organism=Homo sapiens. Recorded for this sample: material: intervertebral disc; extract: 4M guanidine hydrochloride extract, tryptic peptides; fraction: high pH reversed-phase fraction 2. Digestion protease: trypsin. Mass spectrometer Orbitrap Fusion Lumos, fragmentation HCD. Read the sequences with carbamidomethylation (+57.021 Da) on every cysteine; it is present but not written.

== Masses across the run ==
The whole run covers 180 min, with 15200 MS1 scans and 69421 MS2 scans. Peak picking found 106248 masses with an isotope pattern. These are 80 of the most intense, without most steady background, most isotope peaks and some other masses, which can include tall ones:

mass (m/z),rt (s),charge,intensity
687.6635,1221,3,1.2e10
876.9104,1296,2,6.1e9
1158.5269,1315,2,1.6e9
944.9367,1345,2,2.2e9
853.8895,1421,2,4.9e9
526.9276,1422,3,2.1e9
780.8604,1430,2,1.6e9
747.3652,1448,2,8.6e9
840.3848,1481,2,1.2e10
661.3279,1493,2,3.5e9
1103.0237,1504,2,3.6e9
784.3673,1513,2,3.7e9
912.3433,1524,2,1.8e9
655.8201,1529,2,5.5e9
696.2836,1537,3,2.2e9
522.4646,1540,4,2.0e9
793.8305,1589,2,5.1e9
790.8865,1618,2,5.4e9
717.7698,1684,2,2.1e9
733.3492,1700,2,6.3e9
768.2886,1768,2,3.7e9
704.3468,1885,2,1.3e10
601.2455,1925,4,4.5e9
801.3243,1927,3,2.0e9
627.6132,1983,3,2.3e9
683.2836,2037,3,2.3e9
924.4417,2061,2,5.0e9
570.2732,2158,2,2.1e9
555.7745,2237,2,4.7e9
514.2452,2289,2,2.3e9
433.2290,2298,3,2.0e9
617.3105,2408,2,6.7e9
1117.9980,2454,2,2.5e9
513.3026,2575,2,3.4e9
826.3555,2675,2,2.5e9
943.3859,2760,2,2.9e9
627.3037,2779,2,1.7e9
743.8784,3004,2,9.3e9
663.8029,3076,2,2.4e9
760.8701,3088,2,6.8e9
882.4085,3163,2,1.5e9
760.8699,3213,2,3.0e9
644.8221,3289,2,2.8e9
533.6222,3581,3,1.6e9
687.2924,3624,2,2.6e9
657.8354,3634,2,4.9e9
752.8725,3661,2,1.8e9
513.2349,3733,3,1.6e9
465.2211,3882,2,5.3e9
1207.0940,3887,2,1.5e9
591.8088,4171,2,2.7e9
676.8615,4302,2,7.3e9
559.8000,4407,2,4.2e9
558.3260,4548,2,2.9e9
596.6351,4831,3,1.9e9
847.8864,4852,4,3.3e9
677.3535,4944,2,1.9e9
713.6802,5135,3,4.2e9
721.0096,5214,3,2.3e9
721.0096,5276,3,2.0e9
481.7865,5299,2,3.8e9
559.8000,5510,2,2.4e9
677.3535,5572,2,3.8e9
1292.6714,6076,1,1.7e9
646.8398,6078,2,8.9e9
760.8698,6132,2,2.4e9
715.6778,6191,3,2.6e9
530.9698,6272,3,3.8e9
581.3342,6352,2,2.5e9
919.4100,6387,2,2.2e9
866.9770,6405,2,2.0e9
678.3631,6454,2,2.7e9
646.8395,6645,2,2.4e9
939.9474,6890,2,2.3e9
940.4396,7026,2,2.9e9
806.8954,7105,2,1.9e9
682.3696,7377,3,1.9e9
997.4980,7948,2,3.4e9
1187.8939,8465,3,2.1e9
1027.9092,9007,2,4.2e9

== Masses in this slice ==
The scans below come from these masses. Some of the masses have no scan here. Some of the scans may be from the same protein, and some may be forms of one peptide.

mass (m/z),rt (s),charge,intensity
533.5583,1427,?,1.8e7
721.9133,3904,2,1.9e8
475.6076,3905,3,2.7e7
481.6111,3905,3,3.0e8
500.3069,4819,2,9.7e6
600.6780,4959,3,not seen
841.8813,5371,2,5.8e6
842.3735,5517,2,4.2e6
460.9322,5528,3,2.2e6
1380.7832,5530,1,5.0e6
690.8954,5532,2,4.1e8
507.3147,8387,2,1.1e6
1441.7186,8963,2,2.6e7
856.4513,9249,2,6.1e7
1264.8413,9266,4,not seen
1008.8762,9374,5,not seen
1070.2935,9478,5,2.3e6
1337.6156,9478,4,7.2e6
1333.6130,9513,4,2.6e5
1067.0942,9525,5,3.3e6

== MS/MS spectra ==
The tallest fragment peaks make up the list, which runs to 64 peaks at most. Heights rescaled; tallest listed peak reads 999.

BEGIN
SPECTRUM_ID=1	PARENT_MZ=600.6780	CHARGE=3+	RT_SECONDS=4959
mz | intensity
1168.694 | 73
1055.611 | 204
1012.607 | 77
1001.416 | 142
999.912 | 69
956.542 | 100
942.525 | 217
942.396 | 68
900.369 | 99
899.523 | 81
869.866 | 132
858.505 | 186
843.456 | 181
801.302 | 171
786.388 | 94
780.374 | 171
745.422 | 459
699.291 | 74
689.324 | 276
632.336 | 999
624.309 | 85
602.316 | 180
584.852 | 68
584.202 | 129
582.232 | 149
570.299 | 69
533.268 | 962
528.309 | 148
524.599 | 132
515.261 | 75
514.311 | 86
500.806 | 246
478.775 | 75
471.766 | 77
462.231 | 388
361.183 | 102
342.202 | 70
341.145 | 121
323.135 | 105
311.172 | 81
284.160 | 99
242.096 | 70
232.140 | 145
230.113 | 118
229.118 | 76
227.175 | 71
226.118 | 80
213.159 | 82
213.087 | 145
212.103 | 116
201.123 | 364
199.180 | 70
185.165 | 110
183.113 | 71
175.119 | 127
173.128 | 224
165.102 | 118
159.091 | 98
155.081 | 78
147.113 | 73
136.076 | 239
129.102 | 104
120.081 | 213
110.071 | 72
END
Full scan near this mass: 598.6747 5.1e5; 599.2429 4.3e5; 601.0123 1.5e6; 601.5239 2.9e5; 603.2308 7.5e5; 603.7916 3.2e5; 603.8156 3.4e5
Putative IDs:
* [+43.0058]-VSKEKEVVLLVATEGR (prob. 65%)
* VSKEK[+43.0058]EVVLLVATEGR (prob. 10%)
* VSK[+43.0058]EKEVVLLVATEGR (prob. 5%)
Too few site-determining ions to place the modification firmly.
Source protein: Aggrecan core protein (ACAN, P16112)
Labelled peaks under the best match: {"y(1)": 175.12, "internal-VL-CO": 185.17, "internal-LL-CO": 199.18, "internal-EV-CO": 201.12, "b(2)-H2O": 212.10, "internal-VL": 213.16, "internal-LL": 227.18, "internal-EV": 229.12, "b(2)": 230.11, "y(2)": 232.14, "y(3)": 361.18, "y(4)": 462.23, "b(8) 2+": 471.77, "y(5)-H2O": 515.26, "b(9) 2+": 528.31, "y(5)": 533.27, "b(10) 2+": 584.85, "y(6)": 632.34, "y(7)": 745.42, "b(7)": 843.46, "y(8)": 858.51, "b(8)": 942.53, "b(9)": 1055.61, "b(10)": 1168.69}

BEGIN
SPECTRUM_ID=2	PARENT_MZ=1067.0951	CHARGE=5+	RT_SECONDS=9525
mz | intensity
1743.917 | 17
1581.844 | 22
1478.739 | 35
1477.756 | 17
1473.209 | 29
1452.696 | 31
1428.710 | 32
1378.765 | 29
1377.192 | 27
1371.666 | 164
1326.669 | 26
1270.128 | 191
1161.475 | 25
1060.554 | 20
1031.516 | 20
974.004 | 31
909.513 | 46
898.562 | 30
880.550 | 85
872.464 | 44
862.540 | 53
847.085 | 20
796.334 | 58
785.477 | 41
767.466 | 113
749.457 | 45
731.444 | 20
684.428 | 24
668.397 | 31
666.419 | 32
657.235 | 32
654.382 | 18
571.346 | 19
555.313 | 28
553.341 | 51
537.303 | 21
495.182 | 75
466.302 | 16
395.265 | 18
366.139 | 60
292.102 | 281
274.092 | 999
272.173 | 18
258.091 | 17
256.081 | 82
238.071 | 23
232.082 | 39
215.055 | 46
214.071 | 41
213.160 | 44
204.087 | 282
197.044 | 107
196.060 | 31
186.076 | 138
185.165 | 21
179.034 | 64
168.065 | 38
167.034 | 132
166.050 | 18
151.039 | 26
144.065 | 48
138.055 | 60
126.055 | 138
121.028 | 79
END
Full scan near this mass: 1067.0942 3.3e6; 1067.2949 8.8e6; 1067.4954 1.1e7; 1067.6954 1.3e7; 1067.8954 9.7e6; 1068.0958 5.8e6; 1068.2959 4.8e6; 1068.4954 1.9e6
Putative IDs: unidentified

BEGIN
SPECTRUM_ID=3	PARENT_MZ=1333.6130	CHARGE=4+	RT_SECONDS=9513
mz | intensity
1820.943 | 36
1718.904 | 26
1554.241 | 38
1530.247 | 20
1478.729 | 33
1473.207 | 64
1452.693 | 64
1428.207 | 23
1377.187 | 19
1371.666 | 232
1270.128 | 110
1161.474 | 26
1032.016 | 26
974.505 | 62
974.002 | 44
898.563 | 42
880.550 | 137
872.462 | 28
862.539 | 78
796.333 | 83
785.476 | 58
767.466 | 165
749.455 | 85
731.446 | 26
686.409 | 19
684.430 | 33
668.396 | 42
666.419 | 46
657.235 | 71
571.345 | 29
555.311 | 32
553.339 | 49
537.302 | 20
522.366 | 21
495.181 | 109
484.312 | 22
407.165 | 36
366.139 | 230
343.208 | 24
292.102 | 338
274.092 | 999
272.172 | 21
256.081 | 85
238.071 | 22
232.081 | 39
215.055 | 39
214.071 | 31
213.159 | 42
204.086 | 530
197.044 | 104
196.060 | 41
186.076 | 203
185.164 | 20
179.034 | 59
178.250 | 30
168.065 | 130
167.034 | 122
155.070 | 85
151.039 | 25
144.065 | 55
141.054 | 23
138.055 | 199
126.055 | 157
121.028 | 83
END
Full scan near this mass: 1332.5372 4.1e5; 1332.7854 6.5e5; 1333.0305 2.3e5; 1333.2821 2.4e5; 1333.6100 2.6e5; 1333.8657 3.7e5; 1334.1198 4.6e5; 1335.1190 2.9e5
Putative IDs: unidentified

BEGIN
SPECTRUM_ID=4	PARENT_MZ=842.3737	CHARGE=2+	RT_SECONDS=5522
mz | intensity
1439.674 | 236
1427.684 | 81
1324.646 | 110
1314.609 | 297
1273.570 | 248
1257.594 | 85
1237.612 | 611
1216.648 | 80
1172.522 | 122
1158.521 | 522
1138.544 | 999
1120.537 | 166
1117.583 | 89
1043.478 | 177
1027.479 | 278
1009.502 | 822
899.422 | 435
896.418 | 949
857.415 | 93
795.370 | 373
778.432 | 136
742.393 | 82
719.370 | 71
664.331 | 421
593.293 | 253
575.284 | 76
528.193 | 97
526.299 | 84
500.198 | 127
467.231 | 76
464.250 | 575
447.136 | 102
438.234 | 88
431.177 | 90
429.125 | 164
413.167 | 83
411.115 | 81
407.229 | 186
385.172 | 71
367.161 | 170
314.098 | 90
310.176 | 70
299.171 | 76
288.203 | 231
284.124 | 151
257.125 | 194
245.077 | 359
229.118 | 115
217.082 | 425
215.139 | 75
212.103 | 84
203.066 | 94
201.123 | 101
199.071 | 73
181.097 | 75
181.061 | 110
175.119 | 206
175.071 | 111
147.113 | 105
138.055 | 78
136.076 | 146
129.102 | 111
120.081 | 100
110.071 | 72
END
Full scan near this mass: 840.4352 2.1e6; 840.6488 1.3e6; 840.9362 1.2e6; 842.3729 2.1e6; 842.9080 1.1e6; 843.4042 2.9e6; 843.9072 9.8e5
Putative IDs:
* DEN[+0.9840]SVELTMAEGPYK (prob. 99%)
Source protein: Neutral alpha-glucosidase AB (GANAB, Q14697)
Labelled peaks: {"y(1)-H2O": 129.10, "immonium Y": 136.08, "y(1)": 147.11, "internal-N[+0.9840]S-CO": 175.07, "internal-VE-CO": 201.12, "internal-N[+0.9840]S": 203.07, "internal-LT": 215.14, "a(2)": 217.08, "internal-VE": 229.12, "b(2)": 245.08, "internal-EGP": 284.12, "y(2)": 310.18, "y(3)": 407.23, "b(4)-H2O": 429.13, "internal-EN[+0.9840]SV": 431.18, "b(4)": 447.14, "y(4)": 464.25, "b(5)-H2O": 528.19, "y(5)-H2O": 575.28, "y(5)": 593.29, "y(6)": 664.33, "y(7)": 795.37, "y(8)": 896.42, "y(9)": 1009.50, "y(10)-H2O": 1120.54, "y(10)": 1138.54, "y(11)": 1237.61, "y(12)": 1324.65, "y(13)": 1439.67}

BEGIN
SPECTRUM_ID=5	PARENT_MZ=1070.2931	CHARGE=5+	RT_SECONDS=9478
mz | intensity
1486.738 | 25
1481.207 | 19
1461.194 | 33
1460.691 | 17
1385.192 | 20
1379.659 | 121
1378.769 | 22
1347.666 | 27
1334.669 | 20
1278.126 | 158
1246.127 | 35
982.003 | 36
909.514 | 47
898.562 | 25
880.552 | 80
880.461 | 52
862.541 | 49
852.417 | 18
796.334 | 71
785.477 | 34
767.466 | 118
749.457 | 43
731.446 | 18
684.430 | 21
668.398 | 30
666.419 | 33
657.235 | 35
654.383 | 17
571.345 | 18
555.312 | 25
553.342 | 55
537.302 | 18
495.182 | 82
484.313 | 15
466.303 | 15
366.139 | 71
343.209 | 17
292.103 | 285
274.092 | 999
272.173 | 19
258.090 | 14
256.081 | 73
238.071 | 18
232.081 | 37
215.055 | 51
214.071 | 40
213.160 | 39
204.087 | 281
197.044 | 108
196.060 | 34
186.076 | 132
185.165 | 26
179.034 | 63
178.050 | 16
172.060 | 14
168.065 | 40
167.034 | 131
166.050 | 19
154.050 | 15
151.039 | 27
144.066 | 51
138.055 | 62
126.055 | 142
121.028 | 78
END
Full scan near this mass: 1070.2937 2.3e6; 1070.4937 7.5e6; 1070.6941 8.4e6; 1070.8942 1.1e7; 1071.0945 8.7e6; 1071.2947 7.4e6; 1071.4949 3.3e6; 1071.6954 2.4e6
Putative IDs: no peptide assigned

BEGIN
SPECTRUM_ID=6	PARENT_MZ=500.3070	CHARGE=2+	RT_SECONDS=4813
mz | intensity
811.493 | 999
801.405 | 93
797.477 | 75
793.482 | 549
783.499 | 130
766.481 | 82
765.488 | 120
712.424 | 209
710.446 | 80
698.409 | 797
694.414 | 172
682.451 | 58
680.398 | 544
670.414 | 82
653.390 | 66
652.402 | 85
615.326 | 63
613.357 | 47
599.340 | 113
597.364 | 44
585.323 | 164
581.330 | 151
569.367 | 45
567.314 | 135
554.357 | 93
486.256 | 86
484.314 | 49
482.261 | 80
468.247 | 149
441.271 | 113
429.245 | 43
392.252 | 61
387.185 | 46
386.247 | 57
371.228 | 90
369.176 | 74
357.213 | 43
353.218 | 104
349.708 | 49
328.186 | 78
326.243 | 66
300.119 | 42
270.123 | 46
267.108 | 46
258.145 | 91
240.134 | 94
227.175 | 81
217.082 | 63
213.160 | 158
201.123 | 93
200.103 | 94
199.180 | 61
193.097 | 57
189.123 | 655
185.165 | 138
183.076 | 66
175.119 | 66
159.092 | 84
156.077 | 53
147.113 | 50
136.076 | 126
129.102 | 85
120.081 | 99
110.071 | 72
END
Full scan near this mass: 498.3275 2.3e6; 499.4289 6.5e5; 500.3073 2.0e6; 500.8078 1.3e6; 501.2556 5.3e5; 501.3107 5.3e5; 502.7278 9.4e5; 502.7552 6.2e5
Putative IDs:
* EKEVVLLVA (prob. 99%)
Source protein: Aggrecan core protein (ACAN, P16112)
Labelled peaks: {"internal-VL-CO": 185.17, "y(2)": 189.12, "internal-LL-CO": 199.18, "internal-VL": 213.16, "internal-LL": 227.18, "b(2)-H2O": 240.13, "b(2)": 258.15, "internal-VLL": 326.24, "internal-EVV": 328.19, "b(6) 2+": 349.71, "internal-KEV": 357.21, "b(3)-H2O": 369.18, "b(3)": 387.19, "internal-EVVL": 441.27, "b(4)-H2O": 468.25, "b(4)": 486.26, "b(5)-H2O": 567.31, "b(5)": 585.32, "a(6)": 670.41, "b(6)-H2O": 680.40, "b(6)": 698.41, "a(7)": 783.50, "b(7)-H2O": 793.48, "b(7)": 811.49}

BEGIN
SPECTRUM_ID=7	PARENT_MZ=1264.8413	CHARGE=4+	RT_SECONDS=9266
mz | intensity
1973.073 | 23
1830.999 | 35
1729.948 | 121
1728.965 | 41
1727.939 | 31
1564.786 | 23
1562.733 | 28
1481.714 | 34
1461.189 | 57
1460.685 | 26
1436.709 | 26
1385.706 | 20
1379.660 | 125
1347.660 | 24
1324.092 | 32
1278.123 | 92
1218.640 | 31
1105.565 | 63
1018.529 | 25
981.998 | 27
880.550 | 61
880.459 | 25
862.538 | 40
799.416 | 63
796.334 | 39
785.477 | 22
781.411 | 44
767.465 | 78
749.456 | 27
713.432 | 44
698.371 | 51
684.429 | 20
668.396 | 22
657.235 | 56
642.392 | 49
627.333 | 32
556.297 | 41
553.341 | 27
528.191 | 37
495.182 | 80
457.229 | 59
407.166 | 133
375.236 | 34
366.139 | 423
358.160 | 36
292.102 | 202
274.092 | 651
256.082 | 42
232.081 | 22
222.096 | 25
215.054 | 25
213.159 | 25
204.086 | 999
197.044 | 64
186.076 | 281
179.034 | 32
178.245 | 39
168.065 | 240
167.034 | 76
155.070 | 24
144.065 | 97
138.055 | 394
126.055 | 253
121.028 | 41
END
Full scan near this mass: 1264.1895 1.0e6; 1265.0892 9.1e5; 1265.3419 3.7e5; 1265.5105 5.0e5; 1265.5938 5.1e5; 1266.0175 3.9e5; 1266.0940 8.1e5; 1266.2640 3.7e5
Putative IDs: no reliable match

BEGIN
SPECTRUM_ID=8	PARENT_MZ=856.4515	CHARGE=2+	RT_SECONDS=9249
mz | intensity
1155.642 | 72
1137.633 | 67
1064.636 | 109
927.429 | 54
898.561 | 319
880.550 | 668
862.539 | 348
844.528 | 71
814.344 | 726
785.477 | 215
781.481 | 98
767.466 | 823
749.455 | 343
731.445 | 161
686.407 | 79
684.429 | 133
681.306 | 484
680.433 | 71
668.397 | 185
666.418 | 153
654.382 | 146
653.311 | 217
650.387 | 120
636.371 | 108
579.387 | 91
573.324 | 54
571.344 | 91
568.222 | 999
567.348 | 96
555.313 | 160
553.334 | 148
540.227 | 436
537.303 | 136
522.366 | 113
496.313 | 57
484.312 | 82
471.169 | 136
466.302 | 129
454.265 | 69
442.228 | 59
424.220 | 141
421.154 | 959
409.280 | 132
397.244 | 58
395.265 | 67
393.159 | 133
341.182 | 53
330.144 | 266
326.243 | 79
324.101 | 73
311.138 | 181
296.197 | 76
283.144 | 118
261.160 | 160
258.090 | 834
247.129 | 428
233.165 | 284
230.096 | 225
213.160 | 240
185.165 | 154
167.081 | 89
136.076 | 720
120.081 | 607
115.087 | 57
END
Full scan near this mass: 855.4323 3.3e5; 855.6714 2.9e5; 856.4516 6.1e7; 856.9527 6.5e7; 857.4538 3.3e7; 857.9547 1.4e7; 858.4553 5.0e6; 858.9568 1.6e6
Putative IDs:
* VLLGTSLTIPCYFID (prob. 99%)
Source protein: Aggrecan core protein (ACAN, P16112)
Labelled peaks: {"immonium F": 120.08, "immonium Y": 136.08, "a(2)": 185.17, "b(2)": 213.16, "internal-PC-CO": 230.10, "internal-FI-CO": 233.17, "y(2)": 247.13, "internal-PC": 258.09, "internal-FI": 261.16, "internal-YF-CO": 283.14, "internal-YF": 311.14, "internal-CY": 324.10, "b(3)": 326.24, "internal-PCY": 421.15, "internal-YFI": 424.22, "b(5)-H2O": 466.30, "internal-CYF": 471.17, "b(5)": 484.31, "b(6)-H2O": 553.33, "internal-PCYF": 568.22, "b(6)": 571.34, "b(7)-H2O": 666.42, "internal-PCYFI": 681.31, "b(7)": 684.43, "b(8)-H2O": 767.47, "b(8)": 785.48, "y(6)": 814.34, "b(9)-H2O": 880.55, "b(9)": 898.56, "y(7)": 927.43, "b(11)-H2O": 1137.63, "b(11)": 1155.64}

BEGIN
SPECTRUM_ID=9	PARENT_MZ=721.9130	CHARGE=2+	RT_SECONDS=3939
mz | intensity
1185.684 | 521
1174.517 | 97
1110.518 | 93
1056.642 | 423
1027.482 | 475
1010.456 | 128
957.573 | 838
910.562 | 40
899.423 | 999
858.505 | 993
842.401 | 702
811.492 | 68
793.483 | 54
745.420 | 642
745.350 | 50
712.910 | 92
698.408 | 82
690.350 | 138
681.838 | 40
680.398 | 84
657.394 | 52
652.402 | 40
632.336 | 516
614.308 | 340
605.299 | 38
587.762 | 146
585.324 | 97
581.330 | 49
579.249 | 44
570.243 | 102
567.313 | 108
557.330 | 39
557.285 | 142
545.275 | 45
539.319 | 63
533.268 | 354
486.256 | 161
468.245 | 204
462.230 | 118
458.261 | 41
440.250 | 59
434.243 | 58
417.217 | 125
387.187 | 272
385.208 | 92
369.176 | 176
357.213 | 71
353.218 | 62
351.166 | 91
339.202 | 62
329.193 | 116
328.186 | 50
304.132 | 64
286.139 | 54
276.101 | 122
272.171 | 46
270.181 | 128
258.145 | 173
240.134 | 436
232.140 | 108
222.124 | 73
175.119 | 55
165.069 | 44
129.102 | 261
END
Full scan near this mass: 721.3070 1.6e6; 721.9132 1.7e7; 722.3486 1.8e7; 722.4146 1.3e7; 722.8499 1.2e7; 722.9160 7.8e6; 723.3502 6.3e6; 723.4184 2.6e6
Against scan 6, this peptide measures about 443.21 Da heavier. Recurring here: that scan's b(2), b(3), b(4), b(5), b(6) and b(7). Shifted by that mass: that scan's y(2) to 632.34 (y(6) here).
Putative IDs:
* EKEVVLLVATEGR (prob. 99%)
Source protein: Aggrecan core protein (ACAN, P16112)
Labelled peaks: {"y(1)": 175.12, "y(2)": 232.14, "b(2)-H2O": 240.13, "b(2)": 258.15, "internal-EVV": 328.19, "internal-KEV-H2O": 339.20, "internal-KEV": 357.21, "b(3)-H2O": 369.18, "b(3)": 387.19, "a(4)": 458.26, "y(4)": 462.23, "b(4)-H2O": 468.25, "b(4)": 486.26, "y(5)": 533.27, "a(5)": 557.33, "b(5)-H2O": 567.31, "b(5)": 585.32, "y(6)": 632.34, "y(12) 2+": 657.39, "b(6)-H2O": 680.40, "b(6)": 698.41, "prec-H2O 2+": 712.91, "y(7)": 745.42, "b(7)-H2O": 793.48, "b(7)": 811.49, "y(8)": 858.51, "b(8)": 910.56, "y(9)": 957.57, "y(10)": 1056.64, "y(11)": 1185.68}

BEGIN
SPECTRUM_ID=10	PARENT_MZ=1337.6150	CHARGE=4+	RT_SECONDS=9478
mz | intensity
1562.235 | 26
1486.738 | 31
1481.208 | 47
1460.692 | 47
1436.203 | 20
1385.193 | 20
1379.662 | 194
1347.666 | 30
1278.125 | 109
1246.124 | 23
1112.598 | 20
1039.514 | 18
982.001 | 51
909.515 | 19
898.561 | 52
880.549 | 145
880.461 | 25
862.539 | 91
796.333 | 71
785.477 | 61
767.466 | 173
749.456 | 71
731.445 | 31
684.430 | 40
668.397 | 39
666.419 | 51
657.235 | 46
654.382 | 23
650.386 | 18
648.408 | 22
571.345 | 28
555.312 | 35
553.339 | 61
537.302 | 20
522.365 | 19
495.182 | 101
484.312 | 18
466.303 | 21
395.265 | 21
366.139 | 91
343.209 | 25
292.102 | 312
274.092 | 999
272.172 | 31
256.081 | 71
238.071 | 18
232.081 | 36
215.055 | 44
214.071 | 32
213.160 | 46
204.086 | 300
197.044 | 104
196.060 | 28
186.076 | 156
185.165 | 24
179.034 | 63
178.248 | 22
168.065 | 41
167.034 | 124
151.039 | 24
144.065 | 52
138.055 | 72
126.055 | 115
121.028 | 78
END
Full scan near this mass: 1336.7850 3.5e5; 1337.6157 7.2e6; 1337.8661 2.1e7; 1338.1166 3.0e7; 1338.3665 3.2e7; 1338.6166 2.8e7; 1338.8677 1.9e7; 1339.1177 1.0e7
Putative IDs: none found

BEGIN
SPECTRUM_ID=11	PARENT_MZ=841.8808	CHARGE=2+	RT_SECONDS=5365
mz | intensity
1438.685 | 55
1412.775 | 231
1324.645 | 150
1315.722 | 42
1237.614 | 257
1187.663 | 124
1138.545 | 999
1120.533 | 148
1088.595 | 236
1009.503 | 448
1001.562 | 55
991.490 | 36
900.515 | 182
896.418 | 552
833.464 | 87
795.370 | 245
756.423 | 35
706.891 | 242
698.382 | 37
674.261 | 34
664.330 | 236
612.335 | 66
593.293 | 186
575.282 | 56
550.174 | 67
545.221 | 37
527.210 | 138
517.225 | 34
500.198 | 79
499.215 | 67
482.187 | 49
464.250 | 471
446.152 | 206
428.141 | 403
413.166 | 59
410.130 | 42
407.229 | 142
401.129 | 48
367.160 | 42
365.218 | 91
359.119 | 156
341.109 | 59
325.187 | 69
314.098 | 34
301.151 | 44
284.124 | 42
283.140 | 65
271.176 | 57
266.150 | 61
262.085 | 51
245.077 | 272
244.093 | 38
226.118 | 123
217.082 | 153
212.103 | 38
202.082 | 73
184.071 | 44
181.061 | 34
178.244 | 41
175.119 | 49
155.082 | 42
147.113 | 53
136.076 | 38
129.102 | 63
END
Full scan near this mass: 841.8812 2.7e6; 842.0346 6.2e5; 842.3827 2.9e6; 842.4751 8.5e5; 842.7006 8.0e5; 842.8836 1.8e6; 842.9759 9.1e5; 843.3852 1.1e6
Relative to scan 4, the neutral mass is about 0.99 Da lighter. The peaks in common include that scan's y(5), y(6), y(7), y(8), y(9), y(10), y(11) and y(12). Moved by the same mass: scan 4's b(4) to 446.15, y(13) to 1438.69.
Putative IDs:
* DENSVELTMAEGPYK (prob. 99%)
Source protein: Neutral alpha-glucosidase AB (GANAB, Q14697)
Labelled peaks: {"y(1)-H2O": 129.10, "immonium Y": 136.08, "y(1)": 147.11, "internal-GP": 155.08, "internal-NS-H2O": 184.07, "internal-NS": 202.08, "a(2)": 217.08, "internal-EN": 244.09, "b(2)": 245.08, "internal-NSV-H2O": 283.14, "internal-EGP": 284.12, "internal-NSV": 301.15, "b(3)-H2O": 341.11, "b(3)": 359.12, "y(3)": 407.23, "b(4)-H2O": 428.14, "b(4)": 446.15, "y(4)": 464.25, "a(5)": 517.23, "b(5)-H2O": 527.21, "b(5)": 545.22, "y(5)-H2O": 575.28, "y(5)": 593.29, "y(6)": 664.33, "b(6)": 674.26, "y(7)": 795.37, "y(8)": 896.42, "y(9)-H2O": 991.49, "y(9)": 1009.50, "y(10)-H2O": 1120.53, "y(10)": 1138.55, "y(11)": 1237.61, "y(12)": 1324.65, "y(13)": 1438.69}

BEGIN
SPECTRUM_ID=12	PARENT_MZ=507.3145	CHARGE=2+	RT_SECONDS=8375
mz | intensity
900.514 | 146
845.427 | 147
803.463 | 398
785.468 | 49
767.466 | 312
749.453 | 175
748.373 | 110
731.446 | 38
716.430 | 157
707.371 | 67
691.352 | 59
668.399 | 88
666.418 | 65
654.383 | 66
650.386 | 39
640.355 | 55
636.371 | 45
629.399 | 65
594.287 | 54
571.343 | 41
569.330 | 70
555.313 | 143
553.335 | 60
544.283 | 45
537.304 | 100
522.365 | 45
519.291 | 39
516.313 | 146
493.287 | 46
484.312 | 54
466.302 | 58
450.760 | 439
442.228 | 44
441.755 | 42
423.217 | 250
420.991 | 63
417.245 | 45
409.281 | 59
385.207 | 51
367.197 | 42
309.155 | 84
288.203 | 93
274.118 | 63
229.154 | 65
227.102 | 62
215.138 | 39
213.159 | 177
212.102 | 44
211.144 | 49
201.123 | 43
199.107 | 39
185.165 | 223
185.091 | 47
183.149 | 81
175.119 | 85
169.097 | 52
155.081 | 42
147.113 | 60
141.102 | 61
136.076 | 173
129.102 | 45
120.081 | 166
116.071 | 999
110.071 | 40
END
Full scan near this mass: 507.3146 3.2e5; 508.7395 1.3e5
Against scan 8, this peptide measures about 698.27 Da lighter. Recurring here: that scan's b(2), b(5) and b(6). Shifted by that mass: that scan's y(6) to 116.07 (y(1) here), y(7) to 229.15 (y(2) here).
Putative IDs:
* VLLGTSLTIP (prob. 99%)
Source protein: Aggrecan core protein (ACAN, P16112)
Labelled peaks: {"y(1)": 116.07, "a(2)": 185.17, "y(2)-H2O": 211.14, "b(2)": 213.16, "y(2)": 229.15, "b(5)-H2O": 466.30, "b(5)": 484.31, "b(6)-H2O": 553.34, "b(6)": 571.34, "b(7)-H2O": 666.42, "b(8)-H2O": 767.47}

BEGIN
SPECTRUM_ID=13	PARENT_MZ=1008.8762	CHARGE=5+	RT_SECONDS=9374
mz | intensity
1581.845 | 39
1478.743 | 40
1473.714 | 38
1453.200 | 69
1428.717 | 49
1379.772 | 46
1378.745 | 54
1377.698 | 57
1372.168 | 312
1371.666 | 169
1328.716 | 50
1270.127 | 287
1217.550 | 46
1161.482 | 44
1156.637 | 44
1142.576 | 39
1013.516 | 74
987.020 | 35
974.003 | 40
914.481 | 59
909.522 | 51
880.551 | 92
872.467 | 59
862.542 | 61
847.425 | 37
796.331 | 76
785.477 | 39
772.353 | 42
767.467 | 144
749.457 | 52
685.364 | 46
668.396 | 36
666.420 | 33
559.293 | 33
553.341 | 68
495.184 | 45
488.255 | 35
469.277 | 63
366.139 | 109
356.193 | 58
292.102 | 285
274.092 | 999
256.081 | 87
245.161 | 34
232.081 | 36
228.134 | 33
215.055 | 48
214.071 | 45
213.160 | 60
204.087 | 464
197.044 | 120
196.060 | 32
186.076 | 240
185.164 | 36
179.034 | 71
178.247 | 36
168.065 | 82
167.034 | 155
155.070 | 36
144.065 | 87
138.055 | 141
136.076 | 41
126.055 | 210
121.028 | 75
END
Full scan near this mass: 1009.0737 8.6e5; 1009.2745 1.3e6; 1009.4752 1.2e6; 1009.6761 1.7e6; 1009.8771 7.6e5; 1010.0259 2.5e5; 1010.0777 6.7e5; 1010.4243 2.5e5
Putative IDs: no reliable match

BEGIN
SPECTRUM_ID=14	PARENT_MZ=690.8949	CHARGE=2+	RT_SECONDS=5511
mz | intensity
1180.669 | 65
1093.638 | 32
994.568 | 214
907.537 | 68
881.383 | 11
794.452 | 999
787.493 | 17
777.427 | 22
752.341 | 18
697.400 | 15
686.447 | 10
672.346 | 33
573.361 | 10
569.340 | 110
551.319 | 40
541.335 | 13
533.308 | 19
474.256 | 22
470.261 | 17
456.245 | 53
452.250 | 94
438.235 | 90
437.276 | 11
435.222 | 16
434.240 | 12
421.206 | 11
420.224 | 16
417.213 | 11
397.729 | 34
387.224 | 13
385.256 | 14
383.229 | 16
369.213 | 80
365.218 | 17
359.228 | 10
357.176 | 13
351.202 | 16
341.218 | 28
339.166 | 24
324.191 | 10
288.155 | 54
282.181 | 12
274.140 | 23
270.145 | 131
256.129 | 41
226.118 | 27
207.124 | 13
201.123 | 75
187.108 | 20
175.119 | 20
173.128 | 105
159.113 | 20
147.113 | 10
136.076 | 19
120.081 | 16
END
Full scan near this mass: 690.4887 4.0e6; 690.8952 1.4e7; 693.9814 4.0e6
Putative IDs:
* SLSVSIPQPSPLR (prob. 99%)
Source protein: Aggrecan core protein (ACAN, P16112)
Labelled peaks: {"internal-SV-CO": 159.11, "a(2)": 173.13, "y(1)": 175.12, "internal-SV": 187.11, "b(2)": 201.12, "internal-PQ": 226.12, "internal-SVS-H2O": 256.13, "b(3)-H2O": 270.15, "internal-SVS": 274.14, "b(3)": 288.16, "a(4)": 359.23, "b(4)-H2O": 369.21, "y(3)": 385.26, "b(4)": 387.22, "y(7) 2+": 397.73, "b(5)-H2O": 456.25, "b(5)": 474.26, "y(5)": 569.34, "y(6)": 697.40, "y(7)-NH3": 777.43, "y(7)": 794.45, "y(8)": 907.54, "y(9)": 994.57, "y(10)": 1093.64, "y(11)": 1180.67}

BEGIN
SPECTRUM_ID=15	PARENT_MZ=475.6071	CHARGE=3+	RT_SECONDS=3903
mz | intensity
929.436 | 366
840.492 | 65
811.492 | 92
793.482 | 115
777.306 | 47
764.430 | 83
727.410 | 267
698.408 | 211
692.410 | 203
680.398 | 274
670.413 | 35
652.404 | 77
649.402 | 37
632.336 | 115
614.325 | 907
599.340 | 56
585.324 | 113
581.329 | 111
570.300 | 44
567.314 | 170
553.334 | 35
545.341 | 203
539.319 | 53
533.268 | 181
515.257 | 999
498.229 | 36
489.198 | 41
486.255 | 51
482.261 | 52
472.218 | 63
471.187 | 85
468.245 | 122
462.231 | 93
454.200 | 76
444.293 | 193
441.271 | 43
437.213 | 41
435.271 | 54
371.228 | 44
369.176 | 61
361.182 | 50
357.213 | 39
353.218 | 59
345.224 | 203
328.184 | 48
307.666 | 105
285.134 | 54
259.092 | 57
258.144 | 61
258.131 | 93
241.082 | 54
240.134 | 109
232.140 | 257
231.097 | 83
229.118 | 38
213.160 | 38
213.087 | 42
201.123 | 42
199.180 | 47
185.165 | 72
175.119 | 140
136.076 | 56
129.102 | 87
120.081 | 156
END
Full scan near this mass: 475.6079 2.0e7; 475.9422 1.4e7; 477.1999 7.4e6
Putative IDs: no confident match

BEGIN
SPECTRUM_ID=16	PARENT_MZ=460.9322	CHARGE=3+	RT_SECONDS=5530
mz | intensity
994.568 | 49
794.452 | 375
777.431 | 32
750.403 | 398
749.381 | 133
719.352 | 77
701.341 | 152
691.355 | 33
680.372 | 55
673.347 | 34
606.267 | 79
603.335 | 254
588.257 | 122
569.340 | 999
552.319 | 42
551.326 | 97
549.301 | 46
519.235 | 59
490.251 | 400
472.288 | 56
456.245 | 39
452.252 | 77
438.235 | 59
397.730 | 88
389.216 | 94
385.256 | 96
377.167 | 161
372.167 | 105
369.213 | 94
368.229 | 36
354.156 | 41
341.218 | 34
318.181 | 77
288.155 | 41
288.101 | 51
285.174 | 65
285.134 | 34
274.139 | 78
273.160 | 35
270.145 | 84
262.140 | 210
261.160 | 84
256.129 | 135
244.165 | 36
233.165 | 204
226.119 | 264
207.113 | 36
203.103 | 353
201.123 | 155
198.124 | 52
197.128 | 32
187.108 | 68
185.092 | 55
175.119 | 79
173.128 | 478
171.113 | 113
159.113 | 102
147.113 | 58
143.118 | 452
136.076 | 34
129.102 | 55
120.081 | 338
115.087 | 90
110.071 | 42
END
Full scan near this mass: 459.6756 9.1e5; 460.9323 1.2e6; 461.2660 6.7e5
Same neutral mass as scan 14, at another charge and at about the same time. Recurring here: that scan's b(2), b(3), y(1), y(3), y(5), y(7), y(7) 2+ and y(9).
Putative IDs:
* SLSVSIPQPSPLR (prob. 99%)
Source protein: Aggrecan core protein (ACAN, P16112)
Labelled peaks: {"a(2)": 173.13, "y(1)": 175.12, "b(2)": 201.12, "internal-SVS-H2O": 256.13, "b(3)-H2O": 270.15, "internal-SVS": 274.14, "y(5) 2+": 285.17, "b(3)": 288.16, "y(3)-NH3": 368.23, "b(4)-H2O": 369.21, "y(3)": 385.26, "y(7)-NH3 2+": 389.22, "y(7) 2+": 397.73, "b(5)-H2O": 456.25, "y(4)": 472.29, "y(5)-H2O": 551.33, "y(5)-NH3": 552.32, "y(5)": 569.34, "y(6)-NH3": 680.37, "y(7)-NH3": 777.43, "y(7)": 794.45, "y(9)": 994.57}

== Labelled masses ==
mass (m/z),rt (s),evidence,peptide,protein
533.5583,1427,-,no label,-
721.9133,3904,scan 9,EKEVVLLVATEGR,ACAN
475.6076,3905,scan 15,no label,-
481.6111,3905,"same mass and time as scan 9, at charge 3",EKEVVLLVATEGR,ACAN
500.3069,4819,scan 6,EKEVVLLVA,ACAN
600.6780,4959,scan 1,[+43.0058]-VSKEKEVVLLVATEGR (site uncertain),ACAN
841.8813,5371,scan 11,DENSVELTMAEGPYK,GANAB
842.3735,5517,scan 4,DEN[+0.9840]SVELTMAEGPYK,GANAB
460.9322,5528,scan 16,SLSVSIPQPSPLR,ACAN
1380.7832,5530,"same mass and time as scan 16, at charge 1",SLSVSIPQPSPLR,ACAN
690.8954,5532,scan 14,SLSVSIPQPSPLR,ACAN
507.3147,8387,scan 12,VLLGTSLTIP,ACAN
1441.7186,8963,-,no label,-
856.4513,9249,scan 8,VLLGTSLTIPCYFID,ACAN
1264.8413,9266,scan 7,no label,-
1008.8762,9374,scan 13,no label,-
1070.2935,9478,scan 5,no label,-
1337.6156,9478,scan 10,no label,-
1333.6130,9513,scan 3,no label,-
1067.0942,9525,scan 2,no label,-

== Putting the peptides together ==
- Scans 1, 6, 8, 9, 12, 14 and 16: 6 peptides of Aggrecan core protein (ACAN, P16112). These scans cover residues 28-55 and 78-93 of its 2530 residues.